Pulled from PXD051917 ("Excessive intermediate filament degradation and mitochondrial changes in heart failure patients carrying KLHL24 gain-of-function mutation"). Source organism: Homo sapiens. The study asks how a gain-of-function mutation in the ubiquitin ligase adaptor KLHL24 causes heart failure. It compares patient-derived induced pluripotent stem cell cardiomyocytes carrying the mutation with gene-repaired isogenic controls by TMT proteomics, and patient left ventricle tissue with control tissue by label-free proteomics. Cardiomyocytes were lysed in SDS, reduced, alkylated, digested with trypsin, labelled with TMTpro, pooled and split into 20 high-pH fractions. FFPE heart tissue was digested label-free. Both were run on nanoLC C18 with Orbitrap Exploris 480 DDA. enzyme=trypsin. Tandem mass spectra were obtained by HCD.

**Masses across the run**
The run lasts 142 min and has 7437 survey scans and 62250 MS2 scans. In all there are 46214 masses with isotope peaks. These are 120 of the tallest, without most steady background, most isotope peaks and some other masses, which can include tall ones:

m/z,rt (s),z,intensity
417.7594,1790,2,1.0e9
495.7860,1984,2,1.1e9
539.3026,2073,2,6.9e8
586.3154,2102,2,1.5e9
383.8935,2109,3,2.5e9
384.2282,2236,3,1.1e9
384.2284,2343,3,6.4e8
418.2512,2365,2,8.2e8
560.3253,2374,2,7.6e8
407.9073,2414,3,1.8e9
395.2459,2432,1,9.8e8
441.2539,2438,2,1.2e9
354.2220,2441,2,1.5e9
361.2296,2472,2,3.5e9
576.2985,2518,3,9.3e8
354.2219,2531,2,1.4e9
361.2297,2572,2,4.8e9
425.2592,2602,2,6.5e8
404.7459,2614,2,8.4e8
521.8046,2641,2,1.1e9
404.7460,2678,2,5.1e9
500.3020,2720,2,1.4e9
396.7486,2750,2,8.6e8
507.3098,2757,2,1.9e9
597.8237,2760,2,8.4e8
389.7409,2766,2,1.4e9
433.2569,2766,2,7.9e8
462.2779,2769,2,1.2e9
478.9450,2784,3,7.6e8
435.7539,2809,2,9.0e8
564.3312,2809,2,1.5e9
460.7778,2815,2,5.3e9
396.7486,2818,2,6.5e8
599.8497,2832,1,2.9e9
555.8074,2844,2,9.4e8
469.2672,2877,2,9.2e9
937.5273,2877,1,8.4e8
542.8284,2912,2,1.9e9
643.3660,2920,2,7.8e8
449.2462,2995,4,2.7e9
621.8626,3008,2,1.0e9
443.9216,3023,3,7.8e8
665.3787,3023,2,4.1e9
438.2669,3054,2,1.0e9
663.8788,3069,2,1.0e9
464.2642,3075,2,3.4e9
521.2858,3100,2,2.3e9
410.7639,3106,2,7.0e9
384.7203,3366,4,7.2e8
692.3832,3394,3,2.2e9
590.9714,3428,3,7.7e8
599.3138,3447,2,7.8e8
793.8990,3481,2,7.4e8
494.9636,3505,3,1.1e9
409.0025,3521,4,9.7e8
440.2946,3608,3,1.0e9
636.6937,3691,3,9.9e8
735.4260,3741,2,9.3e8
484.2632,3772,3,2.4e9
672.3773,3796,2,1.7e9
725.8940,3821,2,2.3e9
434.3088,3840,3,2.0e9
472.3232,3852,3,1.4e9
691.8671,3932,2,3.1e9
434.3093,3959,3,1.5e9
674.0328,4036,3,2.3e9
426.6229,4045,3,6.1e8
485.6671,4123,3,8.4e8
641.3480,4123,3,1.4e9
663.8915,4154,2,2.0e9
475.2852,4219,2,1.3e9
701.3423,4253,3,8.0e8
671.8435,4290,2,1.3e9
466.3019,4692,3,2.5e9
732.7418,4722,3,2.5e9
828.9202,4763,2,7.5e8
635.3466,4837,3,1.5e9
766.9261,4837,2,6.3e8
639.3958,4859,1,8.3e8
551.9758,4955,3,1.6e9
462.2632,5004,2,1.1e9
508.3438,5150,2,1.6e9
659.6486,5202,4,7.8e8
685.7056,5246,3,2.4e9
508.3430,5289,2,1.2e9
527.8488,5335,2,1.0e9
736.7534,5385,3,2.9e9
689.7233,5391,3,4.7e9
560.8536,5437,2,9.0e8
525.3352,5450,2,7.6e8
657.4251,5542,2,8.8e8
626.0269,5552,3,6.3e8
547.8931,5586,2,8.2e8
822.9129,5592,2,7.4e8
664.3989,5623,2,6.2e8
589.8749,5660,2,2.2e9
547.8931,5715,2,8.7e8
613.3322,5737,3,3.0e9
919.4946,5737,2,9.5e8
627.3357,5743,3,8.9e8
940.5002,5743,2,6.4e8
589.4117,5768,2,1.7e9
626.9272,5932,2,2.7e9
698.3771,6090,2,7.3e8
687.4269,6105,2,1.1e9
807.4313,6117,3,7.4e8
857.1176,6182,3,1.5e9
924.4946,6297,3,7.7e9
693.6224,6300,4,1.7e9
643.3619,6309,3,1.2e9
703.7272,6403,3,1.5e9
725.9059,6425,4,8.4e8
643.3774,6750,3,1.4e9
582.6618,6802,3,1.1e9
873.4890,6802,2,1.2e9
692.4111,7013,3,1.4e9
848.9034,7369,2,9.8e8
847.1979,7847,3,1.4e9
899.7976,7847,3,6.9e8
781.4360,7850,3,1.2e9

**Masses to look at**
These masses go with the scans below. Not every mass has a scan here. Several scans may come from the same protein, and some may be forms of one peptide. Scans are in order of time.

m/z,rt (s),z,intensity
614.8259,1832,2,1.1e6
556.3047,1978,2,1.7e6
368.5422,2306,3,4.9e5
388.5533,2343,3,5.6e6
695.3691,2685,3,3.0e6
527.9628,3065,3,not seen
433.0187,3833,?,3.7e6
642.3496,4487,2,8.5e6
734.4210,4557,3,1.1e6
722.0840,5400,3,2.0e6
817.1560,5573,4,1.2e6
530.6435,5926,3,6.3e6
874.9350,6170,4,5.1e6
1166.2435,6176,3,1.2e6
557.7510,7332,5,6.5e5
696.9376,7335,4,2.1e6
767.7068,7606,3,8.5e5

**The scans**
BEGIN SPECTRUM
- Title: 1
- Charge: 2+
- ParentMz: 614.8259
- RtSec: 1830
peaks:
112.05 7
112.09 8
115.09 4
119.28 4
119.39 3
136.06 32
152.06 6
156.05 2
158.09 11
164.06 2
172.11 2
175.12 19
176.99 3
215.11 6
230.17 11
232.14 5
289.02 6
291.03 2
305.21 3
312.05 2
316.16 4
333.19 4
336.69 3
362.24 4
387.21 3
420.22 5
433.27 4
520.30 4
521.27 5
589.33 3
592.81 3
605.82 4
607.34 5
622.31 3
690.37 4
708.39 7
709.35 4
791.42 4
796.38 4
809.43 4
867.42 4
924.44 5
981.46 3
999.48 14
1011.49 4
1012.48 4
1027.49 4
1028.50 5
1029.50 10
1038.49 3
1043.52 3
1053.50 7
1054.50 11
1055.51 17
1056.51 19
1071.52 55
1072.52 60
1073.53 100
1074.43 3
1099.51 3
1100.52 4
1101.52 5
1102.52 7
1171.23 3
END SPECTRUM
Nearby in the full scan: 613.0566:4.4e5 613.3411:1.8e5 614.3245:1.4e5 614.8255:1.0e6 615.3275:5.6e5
Peak identities: 175.12 = y1 +R; 521.27 = y5; 622.31 = y6 +T; 867.42 = y9 +SGT; 362.24 = b1 +[+304.2071]-G; 607.34 = b4 +SGT; 708.39 = b5 +T; 158.09 = y1-NH3; 589.33 = b4-H2O; 690.37 = b5-H2O; 605.82 = p-H2O(2+); 112.09 = immonium R-NH3; 305.21 = whole tag
Peptide call: [+304.2071]-GSGTTSGTTR, probability 0.90

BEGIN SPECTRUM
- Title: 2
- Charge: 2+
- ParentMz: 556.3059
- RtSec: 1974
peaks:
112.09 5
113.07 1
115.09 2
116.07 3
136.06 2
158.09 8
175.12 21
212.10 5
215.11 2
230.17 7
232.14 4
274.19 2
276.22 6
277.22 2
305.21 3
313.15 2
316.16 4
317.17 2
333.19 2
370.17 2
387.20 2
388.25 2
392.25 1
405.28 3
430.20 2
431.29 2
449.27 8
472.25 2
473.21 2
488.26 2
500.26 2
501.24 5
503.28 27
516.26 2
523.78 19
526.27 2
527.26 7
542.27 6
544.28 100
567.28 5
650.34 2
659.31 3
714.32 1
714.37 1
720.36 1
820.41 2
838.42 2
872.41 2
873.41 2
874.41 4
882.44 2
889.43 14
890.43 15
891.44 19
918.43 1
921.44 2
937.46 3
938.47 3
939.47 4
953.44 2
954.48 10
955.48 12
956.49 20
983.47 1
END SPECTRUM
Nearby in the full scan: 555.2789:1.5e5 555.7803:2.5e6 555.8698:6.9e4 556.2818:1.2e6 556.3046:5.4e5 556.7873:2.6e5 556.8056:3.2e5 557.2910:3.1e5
Peak identities: 175.12 = y1 +R; 274.19 = y2 +V; 317.17 = y6(2+); 720.36 = y7 +S; 392.25 = b1 +[+304.2071]-S; 650.34 = b4 +SGN; 838.42 = b6 +TS; 158.09 = y1-NH3; 820.41 = b6-H2O; 112.09 = immonium R-NH3; 305.21 = whole tag
Peptide call: [+304.2071]-SSGNTSVR, probability 0.90

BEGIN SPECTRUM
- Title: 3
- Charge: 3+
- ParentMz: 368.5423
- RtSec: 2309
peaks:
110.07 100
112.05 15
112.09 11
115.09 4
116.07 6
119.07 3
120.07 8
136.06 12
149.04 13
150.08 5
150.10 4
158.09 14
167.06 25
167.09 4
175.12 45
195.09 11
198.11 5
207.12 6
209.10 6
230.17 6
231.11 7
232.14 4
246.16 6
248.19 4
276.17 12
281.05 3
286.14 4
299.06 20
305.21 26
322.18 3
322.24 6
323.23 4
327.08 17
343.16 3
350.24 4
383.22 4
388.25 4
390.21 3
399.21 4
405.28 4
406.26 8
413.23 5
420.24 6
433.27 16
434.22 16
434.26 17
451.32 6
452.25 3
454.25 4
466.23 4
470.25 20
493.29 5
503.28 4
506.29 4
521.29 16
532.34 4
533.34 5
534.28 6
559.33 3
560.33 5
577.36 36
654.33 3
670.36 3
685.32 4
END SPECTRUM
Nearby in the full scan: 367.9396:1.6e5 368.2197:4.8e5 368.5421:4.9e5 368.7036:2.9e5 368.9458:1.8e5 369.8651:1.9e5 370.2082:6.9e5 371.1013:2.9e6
Peak identities: 175.12 = y1 +R; 276.17 = y2 +T; 413.23 = y3 +H; 207.12 = y3(2+); 470.25 = y4 +G; 670.36 = y6 +SL; 434.26 = b1 +[+304.2071]-E; 521.29 = b2 +S; 158.09 = y1-NH3; 198.11 = y3-H2O(2+); 503.28 = b2-H2O; 406.26 = a1; 493.29 = a2; 167.09 = GH-CO internal; 195.09 = GH internal; 110.07 = immonium H; 112.09 = immonium R-NH3; 305.21 = whole tag
Peptide call: [+304.2071]-ESLGHTR, probability 0.99

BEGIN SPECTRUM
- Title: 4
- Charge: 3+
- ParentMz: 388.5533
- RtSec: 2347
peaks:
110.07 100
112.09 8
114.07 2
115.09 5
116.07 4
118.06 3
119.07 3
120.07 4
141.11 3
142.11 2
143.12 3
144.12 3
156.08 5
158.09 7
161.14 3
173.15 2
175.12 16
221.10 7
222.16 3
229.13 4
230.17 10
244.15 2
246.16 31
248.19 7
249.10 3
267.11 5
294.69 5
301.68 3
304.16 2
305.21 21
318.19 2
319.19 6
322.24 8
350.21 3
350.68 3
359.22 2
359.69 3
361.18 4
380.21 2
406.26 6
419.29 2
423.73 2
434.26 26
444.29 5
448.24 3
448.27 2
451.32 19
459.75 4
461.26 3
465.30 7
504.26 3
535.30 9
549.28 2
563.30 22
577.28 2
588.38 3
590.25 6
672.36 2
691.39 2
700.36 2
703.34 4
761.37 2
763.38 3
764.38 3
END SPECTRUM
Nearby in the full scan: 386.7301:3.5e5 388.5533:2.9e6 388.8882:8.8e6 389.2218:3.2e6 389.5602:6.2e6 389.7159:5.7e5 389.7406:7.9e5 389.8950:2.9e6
Peak identities: 175.12 = y1 +R; 246.16 = y2 +A; 361.18 = y3 +D; 590.25 = y6 +GGD; 703.34 = y7 +L; 459.75 = b6(2+); 158.09 = y1-NH3; 229.13 = y2-NH3; 112.09 = immonium R-NH3; 305.21 = whole tag
Peptide call: [+304.2071]-RLGGDDAR, probability 0.99

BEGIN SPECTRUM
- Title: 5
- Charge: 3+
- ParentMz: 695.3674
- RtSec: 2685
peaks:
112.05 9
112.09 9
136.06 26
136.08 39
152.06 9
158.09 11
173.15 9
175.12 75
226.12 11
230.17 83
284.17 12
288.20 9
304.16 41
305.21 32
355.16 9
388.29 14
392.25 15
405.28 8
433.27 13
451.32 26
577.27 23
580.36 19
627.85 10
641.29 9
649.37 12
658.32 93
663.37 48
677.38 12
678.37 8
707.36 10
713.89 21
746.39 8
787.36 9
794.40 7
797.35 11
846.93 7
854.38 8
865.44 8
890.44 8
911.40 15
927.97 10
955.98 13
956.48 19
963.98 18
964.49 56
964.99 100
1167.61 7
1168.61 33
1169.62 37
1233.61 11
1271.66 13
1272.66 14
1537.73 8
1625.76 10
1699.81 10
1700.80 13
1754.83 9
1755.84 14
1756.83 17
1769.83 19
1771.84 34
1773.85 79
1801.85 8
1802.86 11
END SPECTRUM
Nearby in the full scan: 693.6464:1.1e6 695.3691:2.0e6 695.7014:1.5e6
Peak identities: 175.12 = y1 +R; 304.16 = y2 +E; 658.32 = y5 +PQE; 787.36 = y6 +E; 746.39 = y11(2+); 846.93 = y14(2+) +GSG; 392.25 = b1 +[+304.2071]-S; 707.36 = b6; 794.40 = b7 +S; 865.44 = b8 +A; 649.37 = b9(2+) +K[+304.2071]; 713.89 = b10(2+) +E; 158.09 = y1-NH3; 641.29 = y5-NH3; 355.16 = EPQ internal; 112.09 = immonium R-NH3; 305.21 = whole tag
Peptide call: [+304.2071]-SGSGGGSAK[+304.2071]EPQEER, probability 0.99

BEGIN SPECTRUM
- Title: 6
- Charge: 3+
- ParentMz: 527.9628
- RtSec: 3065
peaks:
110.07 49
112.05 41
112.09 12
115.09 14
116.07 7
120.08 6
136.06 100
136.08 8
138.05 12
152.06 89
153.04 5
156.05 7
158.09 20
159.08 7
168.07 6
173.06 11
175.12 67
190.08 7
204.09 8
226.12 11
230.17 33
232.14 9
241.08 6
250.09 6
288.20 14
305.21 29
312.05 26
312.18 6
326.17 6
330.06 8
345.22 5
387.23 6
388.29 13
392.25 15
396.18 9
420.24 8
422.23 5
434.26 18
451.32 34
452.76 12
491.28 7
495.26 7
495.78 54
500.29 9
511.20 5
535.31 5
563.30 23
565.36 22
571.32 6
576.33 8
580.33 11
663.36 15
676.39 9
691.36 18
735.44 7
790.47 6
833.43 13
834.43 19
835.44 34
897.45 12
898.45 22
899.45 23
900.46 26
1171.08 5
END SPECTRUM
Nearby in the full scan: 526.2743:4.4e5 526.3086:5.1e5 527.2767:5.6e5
Peak identities: 451.32 = y1 +K[+304.2071]; 565.36 = y2 +N; 790.47 = y4 +PQ; 434.26 = b1 +[+304.2071]-E; 563.30 = b2 +E; 691.36 = b3 +Q; 676.39 = y3-NH3; 387.23 = y4-NH3(2+); 535.31 = a2; 663.36 = a3; 305.21 = whole tag
Peptide call: [+304.2071]-EEQTPQNK[+304.2071], probability 0.90

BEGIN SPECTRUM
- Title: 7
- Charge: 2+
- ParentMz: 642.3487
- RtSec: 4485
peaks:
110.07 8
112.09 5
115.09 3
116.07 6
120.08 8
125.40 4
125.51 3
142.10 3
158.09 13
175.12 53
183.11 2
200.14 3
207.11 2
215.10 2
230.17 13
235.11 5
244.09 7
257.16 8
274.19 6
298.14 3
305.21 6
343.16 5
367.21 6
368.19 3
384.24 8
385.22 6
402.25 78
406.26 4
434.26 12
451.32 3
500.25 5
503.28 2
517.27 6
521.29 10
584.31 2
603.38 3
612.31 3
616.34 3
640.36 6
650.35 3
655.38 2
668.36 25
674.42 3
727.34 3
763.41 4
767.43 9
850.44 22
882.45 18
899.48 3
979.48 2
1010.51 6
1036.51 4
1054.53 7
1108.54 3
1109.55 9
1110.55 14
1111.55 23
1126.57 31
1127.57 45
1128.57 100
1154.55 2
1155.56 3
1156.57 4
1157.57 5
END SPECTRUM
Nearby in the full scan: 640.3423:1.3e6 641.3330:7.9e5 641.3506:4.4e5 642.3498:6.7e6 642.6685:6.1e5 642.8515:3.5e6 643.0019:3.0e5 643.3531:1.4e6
Peak identities: 175.12 = y1 +R; 274.19 = y2 +V; 402.25 = y3 +Q; 517.27 = y4 +D; 616.34 = y5 +V; 763.41 = y6 +F; 850.44 = y7 +S; 434.26 = b1 +[+304.2071]-E; 521.29 = b2 +S; 668.36 = b3 +F; 767.43 = b4 +V; 882.45 = b5 +D; 1010.51 = b6 +Q; 158.09 = y1-NH3; 257.16 = y2-NH3; 384.24 = y3-H2O; 385.22 = y3-NH3; 500.25 = y4-NH3; 503.28 = b2-H2O; 650.35 = b3-H2O; 406.26 = a1; 640.36 = a3; 207.11 = SF-CO internal; 215.10 = VD internal; 235.11 = SF internal; 244.09 = DQ internal; 343.16 = VDQ internal; 112.09 = immonium R-NH3; 120.08 = immonium F; 305.21 = whole tag
Peptide call: [+304.2071]-ESFVDQVR, probability 0.99

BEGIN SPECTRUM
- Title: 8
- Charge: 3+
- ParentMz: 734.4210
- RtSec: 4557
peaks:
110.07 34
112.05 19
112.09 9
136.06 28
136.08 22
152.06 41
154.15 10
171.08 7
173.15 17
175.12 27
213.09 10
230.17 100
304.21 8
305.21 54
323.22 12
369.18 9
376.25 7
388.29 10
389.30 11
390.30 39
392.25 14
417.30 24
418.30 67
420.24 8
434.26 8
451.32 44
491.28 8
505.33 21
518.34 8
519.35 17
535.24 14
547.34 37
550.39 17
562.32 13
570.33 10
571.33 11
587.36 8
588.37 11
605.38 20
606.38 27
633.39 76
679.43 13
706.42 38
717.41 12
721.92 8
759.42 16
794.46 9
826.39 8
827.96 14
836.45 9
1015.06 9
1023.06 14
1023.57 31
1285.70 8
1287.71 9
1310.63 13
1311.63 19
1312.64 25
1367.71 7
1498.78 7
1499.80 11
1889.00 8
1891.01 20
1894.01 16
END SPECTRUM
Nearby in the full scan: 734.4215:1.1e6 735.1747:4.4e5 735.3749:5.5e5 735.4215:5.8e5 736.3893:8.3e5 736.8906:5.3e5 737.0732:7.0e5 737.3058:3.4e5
Peak identities: 451.32 = y1 +K[+304.2071]; 550.39 = y2 +V; 679.43 = y3 +E; 794.46 = y4 +D; 721.92 = y7(2+) +SEK[+304.2071]; 827.96 = y9(2+) +PD; 418.30 = b1 +[+304.2071]-I; 547.34 = b2 +E; 759.42 = b4 +PD; 605.38 = y5-NH3(2+); 390.30 = a1; 519.35 = a2; 305.21 = whole tag
Peptide call: [+304.2071]-IEPDSEK[+304.2071]DEVK[+304.2071], probability 0.99

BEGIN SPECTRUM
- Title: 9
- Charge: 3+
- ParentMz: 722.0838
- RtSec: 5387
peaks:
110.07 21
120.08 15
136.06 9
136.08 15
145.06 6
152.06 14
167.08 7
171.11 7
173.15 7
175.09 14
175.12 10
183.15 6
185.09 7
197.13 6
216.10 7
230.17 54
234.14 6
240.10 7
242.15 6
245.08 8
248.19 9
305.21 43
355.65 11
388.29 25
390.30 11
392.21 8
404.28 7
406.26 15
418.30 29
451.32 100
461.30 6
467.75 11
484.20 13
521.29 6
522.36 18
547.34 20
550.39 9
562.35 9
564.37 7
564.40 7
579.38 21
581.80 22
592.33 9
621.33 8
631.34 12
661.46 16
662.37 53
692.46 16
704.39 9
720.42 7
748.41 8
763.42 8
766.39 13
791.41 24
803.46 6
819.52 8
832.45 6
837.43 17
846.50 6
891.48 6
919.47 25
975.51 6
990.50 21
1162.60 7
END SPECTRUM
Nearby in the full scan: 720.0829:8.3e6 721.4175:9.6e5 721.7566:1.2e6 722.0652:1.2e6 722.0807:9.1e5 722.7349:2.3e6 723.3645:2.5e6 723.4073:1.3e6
Peak identities: 451.32 = y1 +K[+304.2071]; 564.40 = y2 +L; 661.46 = y3 +P; 406.26 = b1 +[+304.2071]-T; 467.75 = b5(2+); 1162.60 = b7 +VE; 581.80 = b7(2+); 631.34 = b8(2+) +V; 305.21 = whole tag
Peptide call: [+304.2071]-TREQDVEVLEPLK[+304.2071], probability 0.98

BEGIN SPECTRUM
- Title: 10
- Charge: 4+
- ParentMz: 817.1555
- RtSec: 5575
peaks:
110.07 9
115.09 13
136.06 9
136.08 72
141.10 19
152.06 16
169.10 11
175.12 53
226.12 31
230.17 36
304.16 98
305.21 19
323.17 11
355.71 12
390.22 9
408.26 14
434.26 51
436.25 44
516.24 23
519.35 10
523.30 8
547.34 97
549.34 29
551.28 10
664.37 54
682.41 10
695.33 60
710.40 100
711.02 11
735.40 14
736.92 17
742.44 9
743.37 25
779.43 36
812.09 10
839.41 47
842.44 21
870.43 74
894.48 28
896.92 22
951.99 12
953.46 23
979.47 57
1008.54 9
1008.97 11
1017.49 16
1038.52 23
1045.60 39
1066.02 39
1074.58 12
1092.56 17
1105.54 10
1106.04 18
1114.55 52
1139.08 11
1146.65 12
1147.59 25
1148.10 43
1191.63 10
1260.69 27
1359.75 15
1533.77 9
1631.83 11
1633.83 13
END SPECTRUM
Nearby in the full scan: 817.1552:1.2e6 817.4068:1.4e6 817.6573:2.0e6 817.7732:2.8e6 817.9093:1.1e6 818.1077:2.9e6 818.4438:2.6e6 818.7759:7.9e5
Peak identities: 175.12 = y1 +R; 695.33 = y5; 839.41 = y14(2+); 896.92 = y15(2+) +D; 953.46 = y16(2+) +I; 1017.49 = y17(2+) +Q; 1066.02 = y18(2+) +P; 711.02 = y18(3+); 1114.55 = y19(2+) +P; 743.37 = y19(3+); 434.26 = b1 +[+304.2071]-E; 547.34 = b2 +I; 710.40 = b3 +Y; 870.43 = b4 +C[+57.0215]; 1038.52 = b6 +PA; 1105.54 = y19-H2O(2+); 1106.04 = y19-NH3(2+); 519.35 = a2; 682.41 = a3; 842.44 = a4; 141.10 = PA-CO internal; 169.10 = PA internal; 226.12 = PQ internal; 323.17 = PPQ internal; 436.25 = PPQI internal; 551.28 = PPQID internal; 110.07 = immonium H; 136.08 = immonium Y; 305.21 = whole tag
Peptide call: [+304.2071]-EIYC[+57.0215]PAPPQIDNGIIQGERDHYGYR, probability 0.99
Further peaks fit a co-eluting peptide: [+304.2071]-MLDAEDIVNTPK[+304.2071]PDER/3 at m/z 817.77, with 304.16 = y2; 516.24 = y4; 549.34 = b2; 664.37 = b3; 735.40 = b4; 979.47 = b6; 1045.60 = y6; 1092.56 = b7; 1146.65 = y7; 1191.63 = b8; 1260.69 = y8; 1359.75 = y9

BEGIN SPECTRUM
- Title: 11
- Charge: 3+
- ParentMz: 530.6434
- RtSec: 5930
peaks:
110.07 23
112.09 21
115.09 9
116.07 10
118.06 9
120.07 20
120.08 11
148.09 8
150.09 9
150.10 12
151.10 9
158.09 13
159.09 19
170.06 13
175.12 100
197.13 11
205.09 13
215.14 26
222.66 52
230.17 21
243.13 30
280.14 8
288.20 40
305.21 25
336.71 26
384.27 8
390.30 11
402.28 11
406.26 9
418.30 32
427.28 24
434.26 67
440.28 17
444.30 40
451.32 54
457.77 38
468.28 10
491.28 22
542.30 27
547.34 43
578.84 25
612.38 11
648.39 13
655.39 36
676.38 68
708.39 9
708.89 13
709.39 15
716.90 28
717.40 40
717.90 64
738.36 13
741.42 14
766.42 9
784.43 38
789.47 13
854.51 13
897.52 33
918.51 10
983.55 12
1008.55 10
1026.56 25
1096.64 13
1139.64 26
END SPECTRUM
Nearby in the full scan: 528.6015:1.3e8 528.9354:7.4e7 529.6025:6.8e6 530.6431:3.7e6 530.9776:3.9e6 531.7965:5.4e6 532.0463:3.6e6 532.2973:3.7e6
Peak identities: 175.12 = y1 +R; 288.20 = y2 +L; 444.30 = y3 +R; 222.66 = y3(2+); 336.71 = y5(2+) +LD; 457.77 = y7(2+) +LE; 578.84 = y9(2+) +LE; 434.26 = b1 +[+304.2071]-E; 547.34 = b2 +L; 676.38 = b3 +E; 789.47 = b4 +L; 918.51 = b5 +E; 158.09 = y1-NH3; 427.28 = y3-NH3; 542.30 = y4-NH3; 655.39 = y5-NH3; 784.43 = y6-NH3; 897.52 = y7-NH3; 1026.56 = y8-NH3; 1139.64 = y9-NH3; 406.26 = a1; 648.39 = a3; 215.14 = LE-CO internal; 243.13 = LE internal; 112.09 = immonium R-NH3; 305.21 = whole tag
Peptide call: [+304.2071]-ELELELDRLR, probability 0.99

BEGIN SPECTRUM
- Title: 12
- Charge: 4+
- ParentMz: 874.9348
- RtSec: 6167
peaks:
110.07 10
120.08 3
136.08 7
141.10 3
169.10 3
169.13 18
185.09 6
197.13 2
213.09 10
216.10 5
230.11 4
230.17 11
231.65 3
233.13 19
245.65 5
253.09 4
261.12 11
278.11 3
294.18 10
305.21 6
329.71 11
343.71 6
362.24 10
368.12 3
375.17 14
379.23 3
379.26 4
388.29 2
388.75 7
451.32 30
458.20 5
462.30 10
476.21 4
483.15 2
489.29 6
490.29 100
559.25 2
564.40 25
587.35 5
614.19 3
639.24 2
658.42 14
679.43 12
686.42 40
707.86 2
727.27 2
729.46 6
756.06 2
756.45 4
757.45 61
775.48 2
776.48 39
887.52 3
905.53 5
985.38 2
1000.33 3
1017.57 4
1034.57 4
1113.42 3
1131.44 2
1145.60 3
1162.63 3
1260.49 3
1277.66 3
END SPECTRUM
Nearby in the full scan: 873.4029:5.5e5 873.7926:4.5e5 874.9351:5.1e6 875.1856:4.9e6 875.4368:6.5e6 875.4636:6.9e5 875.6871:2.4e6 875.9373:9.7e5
Peak identities: 451.32 = y1 +K[+304.2071]; 564.40 = y2 +L; 679.43 = y3 +D; 776.48 = y4 +P; 388.75 = y4(2+); 905.53 = y5 +E; 1034.57 = y6 +E; 1162.63 = y7 +Q; 1277.66 = y8 +D; 707.86 = y9(2+) +H; 362.24 = b1 +[+304.2071]-G; 490.29 = b2 +Q; 587.35 = b3 +P; 686.42 = b4 +V; 757.45 = b5 +A; 1017.57 = b7 +PY; 887.52 = y5-H2O; 1145.60 = y7-NH3; 462.30 = a2; 658.42 = a4; 729.46 = a5; 141.10 = AP-CO internal; 169.10 = AP internal; 169.13 = PV-CO internal; 185.09 = PD-CO internal; 197.13 = PV internal; 213.09 = PD internal; 216.10 = NT internal; 230.11 = TQ internal; 233.13 = PY-CO internal; 253.09 = DH internal; 261.12 = PY internal; 278.11 = YN internal; 368.12 = DDH internal; 375.17 = PYN internal; 476.21 = PYNT internal; 483.15 = DDHD internal; 110.07 = immonium H; 120.08 = immonium F; 136.08 = immonium Y; 305.21 = whole tag
Peptide call: [+304.2071]-GQPVAPYNTTQFLMDDHDQEEPDLK[+304.2071], probability 0.99

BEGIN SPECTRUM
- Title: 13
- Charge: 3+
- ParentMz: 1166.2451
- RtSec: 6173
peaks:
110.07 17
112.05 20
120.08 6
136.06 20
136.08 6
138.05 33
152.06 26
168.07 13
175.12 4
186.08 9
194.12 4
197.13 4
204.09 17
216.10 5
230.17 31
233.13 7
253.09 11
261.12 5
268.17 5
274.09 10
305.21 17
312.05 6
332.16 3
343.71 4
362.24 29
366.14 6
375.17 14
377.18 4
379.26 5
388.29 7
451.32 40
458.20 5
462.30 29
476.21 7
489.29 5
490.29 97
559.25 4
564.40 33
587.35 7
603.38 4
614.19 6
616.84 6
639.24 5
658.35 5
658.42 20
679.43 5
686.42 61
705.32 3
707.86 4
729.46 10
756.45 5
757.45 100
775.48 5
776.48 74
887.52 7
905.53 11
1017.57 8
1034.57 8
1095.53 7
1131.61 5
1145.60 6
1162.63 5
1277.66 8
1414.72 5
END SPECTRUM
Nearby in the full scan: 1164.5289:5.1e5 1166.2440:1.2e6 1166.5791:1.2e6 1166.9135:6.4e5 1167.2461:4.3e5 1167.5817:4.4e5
Same neutral mass as scan 12, at another charge and at about the same time. Recurring here: that scan's y2, y3, y4, y5, y6, y7, y8 and y9(2+).
Peak identities: 451.32 = y1 +K[+304.2071]; 564.40 = y2 +L; 679.43 = y3 +D; 776.48 = y4 +P; 905.53 = y5 +E; 1034.57 = y6 +E; 1162.63 = y7 +Q; 1277.66 = y8 +D; 1414.72 = y9 +H; 707.86 = y9(2+); 362.24 = b1 +[+304.2071]-G; 490.29 = b2 +Q; 587.35 = b3 +P; 686.42 = b4 +V; 757.45 = b5 +A; 1017.57 = b7 +PY; 1131.61 = b8 +N; 887.52 = y5-H2O; 1145.60 = y7-NH3; 462.30 = a2; 658.42 = a4; 729.46 = a5; 197.13 = PV internal; 216.10 = NT internal; 233.13 = PY-CO internal; 253.09 = DH internal; 261.12 = PY internal; 268.17 = PVA internal; 332.16 = APY internal; 375.17 = PYN internal; 377.18 = TQF internal; 476.21 = PYNT internal; 705.32 = PYNTTQ internal; 110.07 = immonium H; 120.08 = immonium F; 136.08 = immonium Y; 305.21 = whole tag
Peptide call: [+304.2071]-GQPVAPYNTTQFLMDDHDQEEPDLK[+304.2071], probability 0.99

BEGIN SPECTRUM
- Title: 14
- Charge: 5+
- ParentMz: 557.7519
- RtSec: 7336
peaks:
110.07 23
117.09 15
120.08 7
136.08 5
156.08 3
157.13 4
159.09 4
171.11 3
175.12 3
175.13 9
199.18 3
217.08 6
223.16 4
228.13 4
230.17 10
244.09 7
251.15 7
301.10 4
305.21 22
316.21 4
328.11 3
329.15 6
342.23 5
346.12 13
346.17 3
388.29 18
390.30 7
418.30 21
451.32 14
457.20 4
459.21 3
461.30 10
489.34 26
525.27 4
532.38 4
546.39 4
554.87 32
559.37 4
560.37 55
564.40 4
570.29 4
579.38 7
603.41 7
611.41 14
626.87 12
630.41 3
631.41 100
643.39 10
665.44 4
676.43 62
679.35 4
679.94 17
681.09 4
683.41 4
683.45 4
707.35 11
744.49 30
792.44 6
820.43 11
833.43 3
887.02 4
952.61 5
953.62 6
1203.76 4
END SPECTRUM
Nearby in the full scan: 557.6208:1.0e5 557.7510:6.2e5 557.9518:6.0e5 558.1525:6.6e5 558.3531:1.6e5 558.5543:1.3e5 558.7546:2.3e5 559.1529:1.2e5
Peak identities: 451.32 = y1 +K[+304.2071]; 579.38 = y3 +GA; 676.43 = y4 +P; 554.87 = y5(2+) +K[+304.2071]; 611.41 = y6(2+) +I; 679.94 = y7(2+) +H; 643.39 = y13(3+); 681.09 = y14(3+) +L; 418.30 = b1 +[+304.2071]-L; 489.34 = b2 +A; 560.37 = b3 +A; 631.41 = b4 +A; 744.49 = b5 +I; 953.62 = b8-H2O; 390.30 = a1; 532.38 = a3; 603.41 = a4; 171.11 = LG internal; 223.16 = IH-CO internal; 228.13 = LGG internal; 244.09 = DQ internal; 251.15 = IH internal; 329.15 = GGVD internal; 546.39 = IK[+304.2071] internal; 683.45 = HIK[+304.2071] internal; 110.07 = immonium H; 305.21 = whole tag
Peptide call: [+304.2071]-LAAAILGGVDQIHIK[+304.2071]PGAK[+304.2071], probability 0.99

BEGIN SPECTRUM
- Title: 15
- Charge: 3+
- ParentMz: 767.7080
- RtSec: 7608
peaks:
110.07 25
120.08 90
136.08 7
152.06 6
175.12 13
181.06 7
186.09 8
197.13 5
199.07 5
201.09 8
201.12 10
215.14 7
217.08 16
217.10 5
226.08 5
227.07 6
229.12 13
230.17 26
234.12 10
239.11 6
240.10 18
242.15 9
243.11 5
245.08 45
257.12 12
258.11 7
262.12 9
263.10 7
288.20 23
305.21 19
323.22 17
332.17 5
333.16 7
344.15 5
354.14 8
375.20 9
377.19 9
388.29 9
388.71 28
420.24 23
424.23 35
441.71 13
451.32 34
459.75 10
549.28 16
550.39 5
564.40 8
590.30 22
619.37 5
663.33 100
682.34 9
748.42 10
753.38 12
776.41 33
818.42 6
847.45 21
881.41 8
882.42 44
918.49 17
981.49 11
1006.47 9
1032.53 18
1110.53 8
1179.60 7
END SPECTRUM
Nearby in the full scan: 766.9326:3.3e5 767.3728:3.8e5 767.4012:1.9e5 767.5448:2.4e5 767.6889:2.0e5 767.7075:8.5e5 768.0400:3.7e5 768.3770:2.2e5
Peak identities: none
Peptide call: no reliable match

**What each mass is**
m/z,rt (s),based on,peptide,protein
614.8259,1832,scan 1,[+304.2071]-GSGTTSGTTR,CD55
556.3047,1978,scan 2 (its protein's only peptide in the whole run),[+304.2071]-SSGNTSVR,CFAP418 (rests on one peptide)
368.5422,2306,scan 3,[+304.2071]-ESLGHTR,BPTF
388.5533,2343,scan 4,[+304.2071]-RLGGDDAR,HEXIM1
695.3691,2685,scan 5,[+304.2071]-SGSGGGSAK[+304.2071]EPQEER,WNK1
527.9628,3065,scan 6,[+304.2071]-EEQTPQNK[+304.2071],LDHA
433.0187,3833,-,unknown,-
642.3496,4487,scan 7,[+304.2071]-ESFVDQVR,WNK1
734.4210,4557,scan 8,[+304.2071]-IEPDSEK[+304.2071]DEVK[+304.2071],BPTF
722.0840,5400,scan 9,[+304.2071]-TREQDVEVLEPLK[+304.2071],BPTF
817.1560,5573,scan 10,[+304.2071]-EIYC[+57.0215]PAPPQIDNGIIQGERDHYGYR,CD55
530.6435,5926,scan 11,[+304.2071]-ELELELDRLR,HEXIM1
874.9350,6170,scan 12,[+304.2071]-GQPVAPYNTTQFLMDDHDQEEPDLK[+304.2071],HEXIM1
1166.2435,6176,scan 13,[+304.2071]-GQPVAPYNTTQFLMDDHDQEEPDLK[+304.2071],HEXIM1
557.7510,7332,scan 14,[+304.2071]-LAAAILGGVDQIHIK[+304.2071]PGAK[+304.2071],FBL
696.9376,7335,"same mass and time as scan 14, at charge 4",[+304.2071]-LAAAILGGVDQIHIK[+304.2071]PGAK[+304.2071],FBL
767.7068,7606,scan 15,unknown,-

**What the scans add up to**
- Scans 1 and 10: 2 peptides of Complement decay-accelerating factor (CD55, P08174). These scans cover residues 222-246 and 348-357 of its 381 residues.
- Scans 3, 8 and 9: 3 peptides of Nucleosome-remodeling factor subunit BPTF (BPTF, Q12830). These scans cover residues 968-974, 1089-1099 and 1447-1459 of its 3046 residues.
- Scans 4, 11, 12 and 13: 3 peptides of Protein HEXIM1 (HEXIM1, O94992). These scans cover residues 197-221, 314-321 and 324-333 of its 359 residues.
- Scans 5 and 7: 2 peptides of Serine/threonine-protein kinase WNK1 (WNK1, Q9H4A3). These scans cover residues 183-197 and 1175-1182 of its 2382 residues.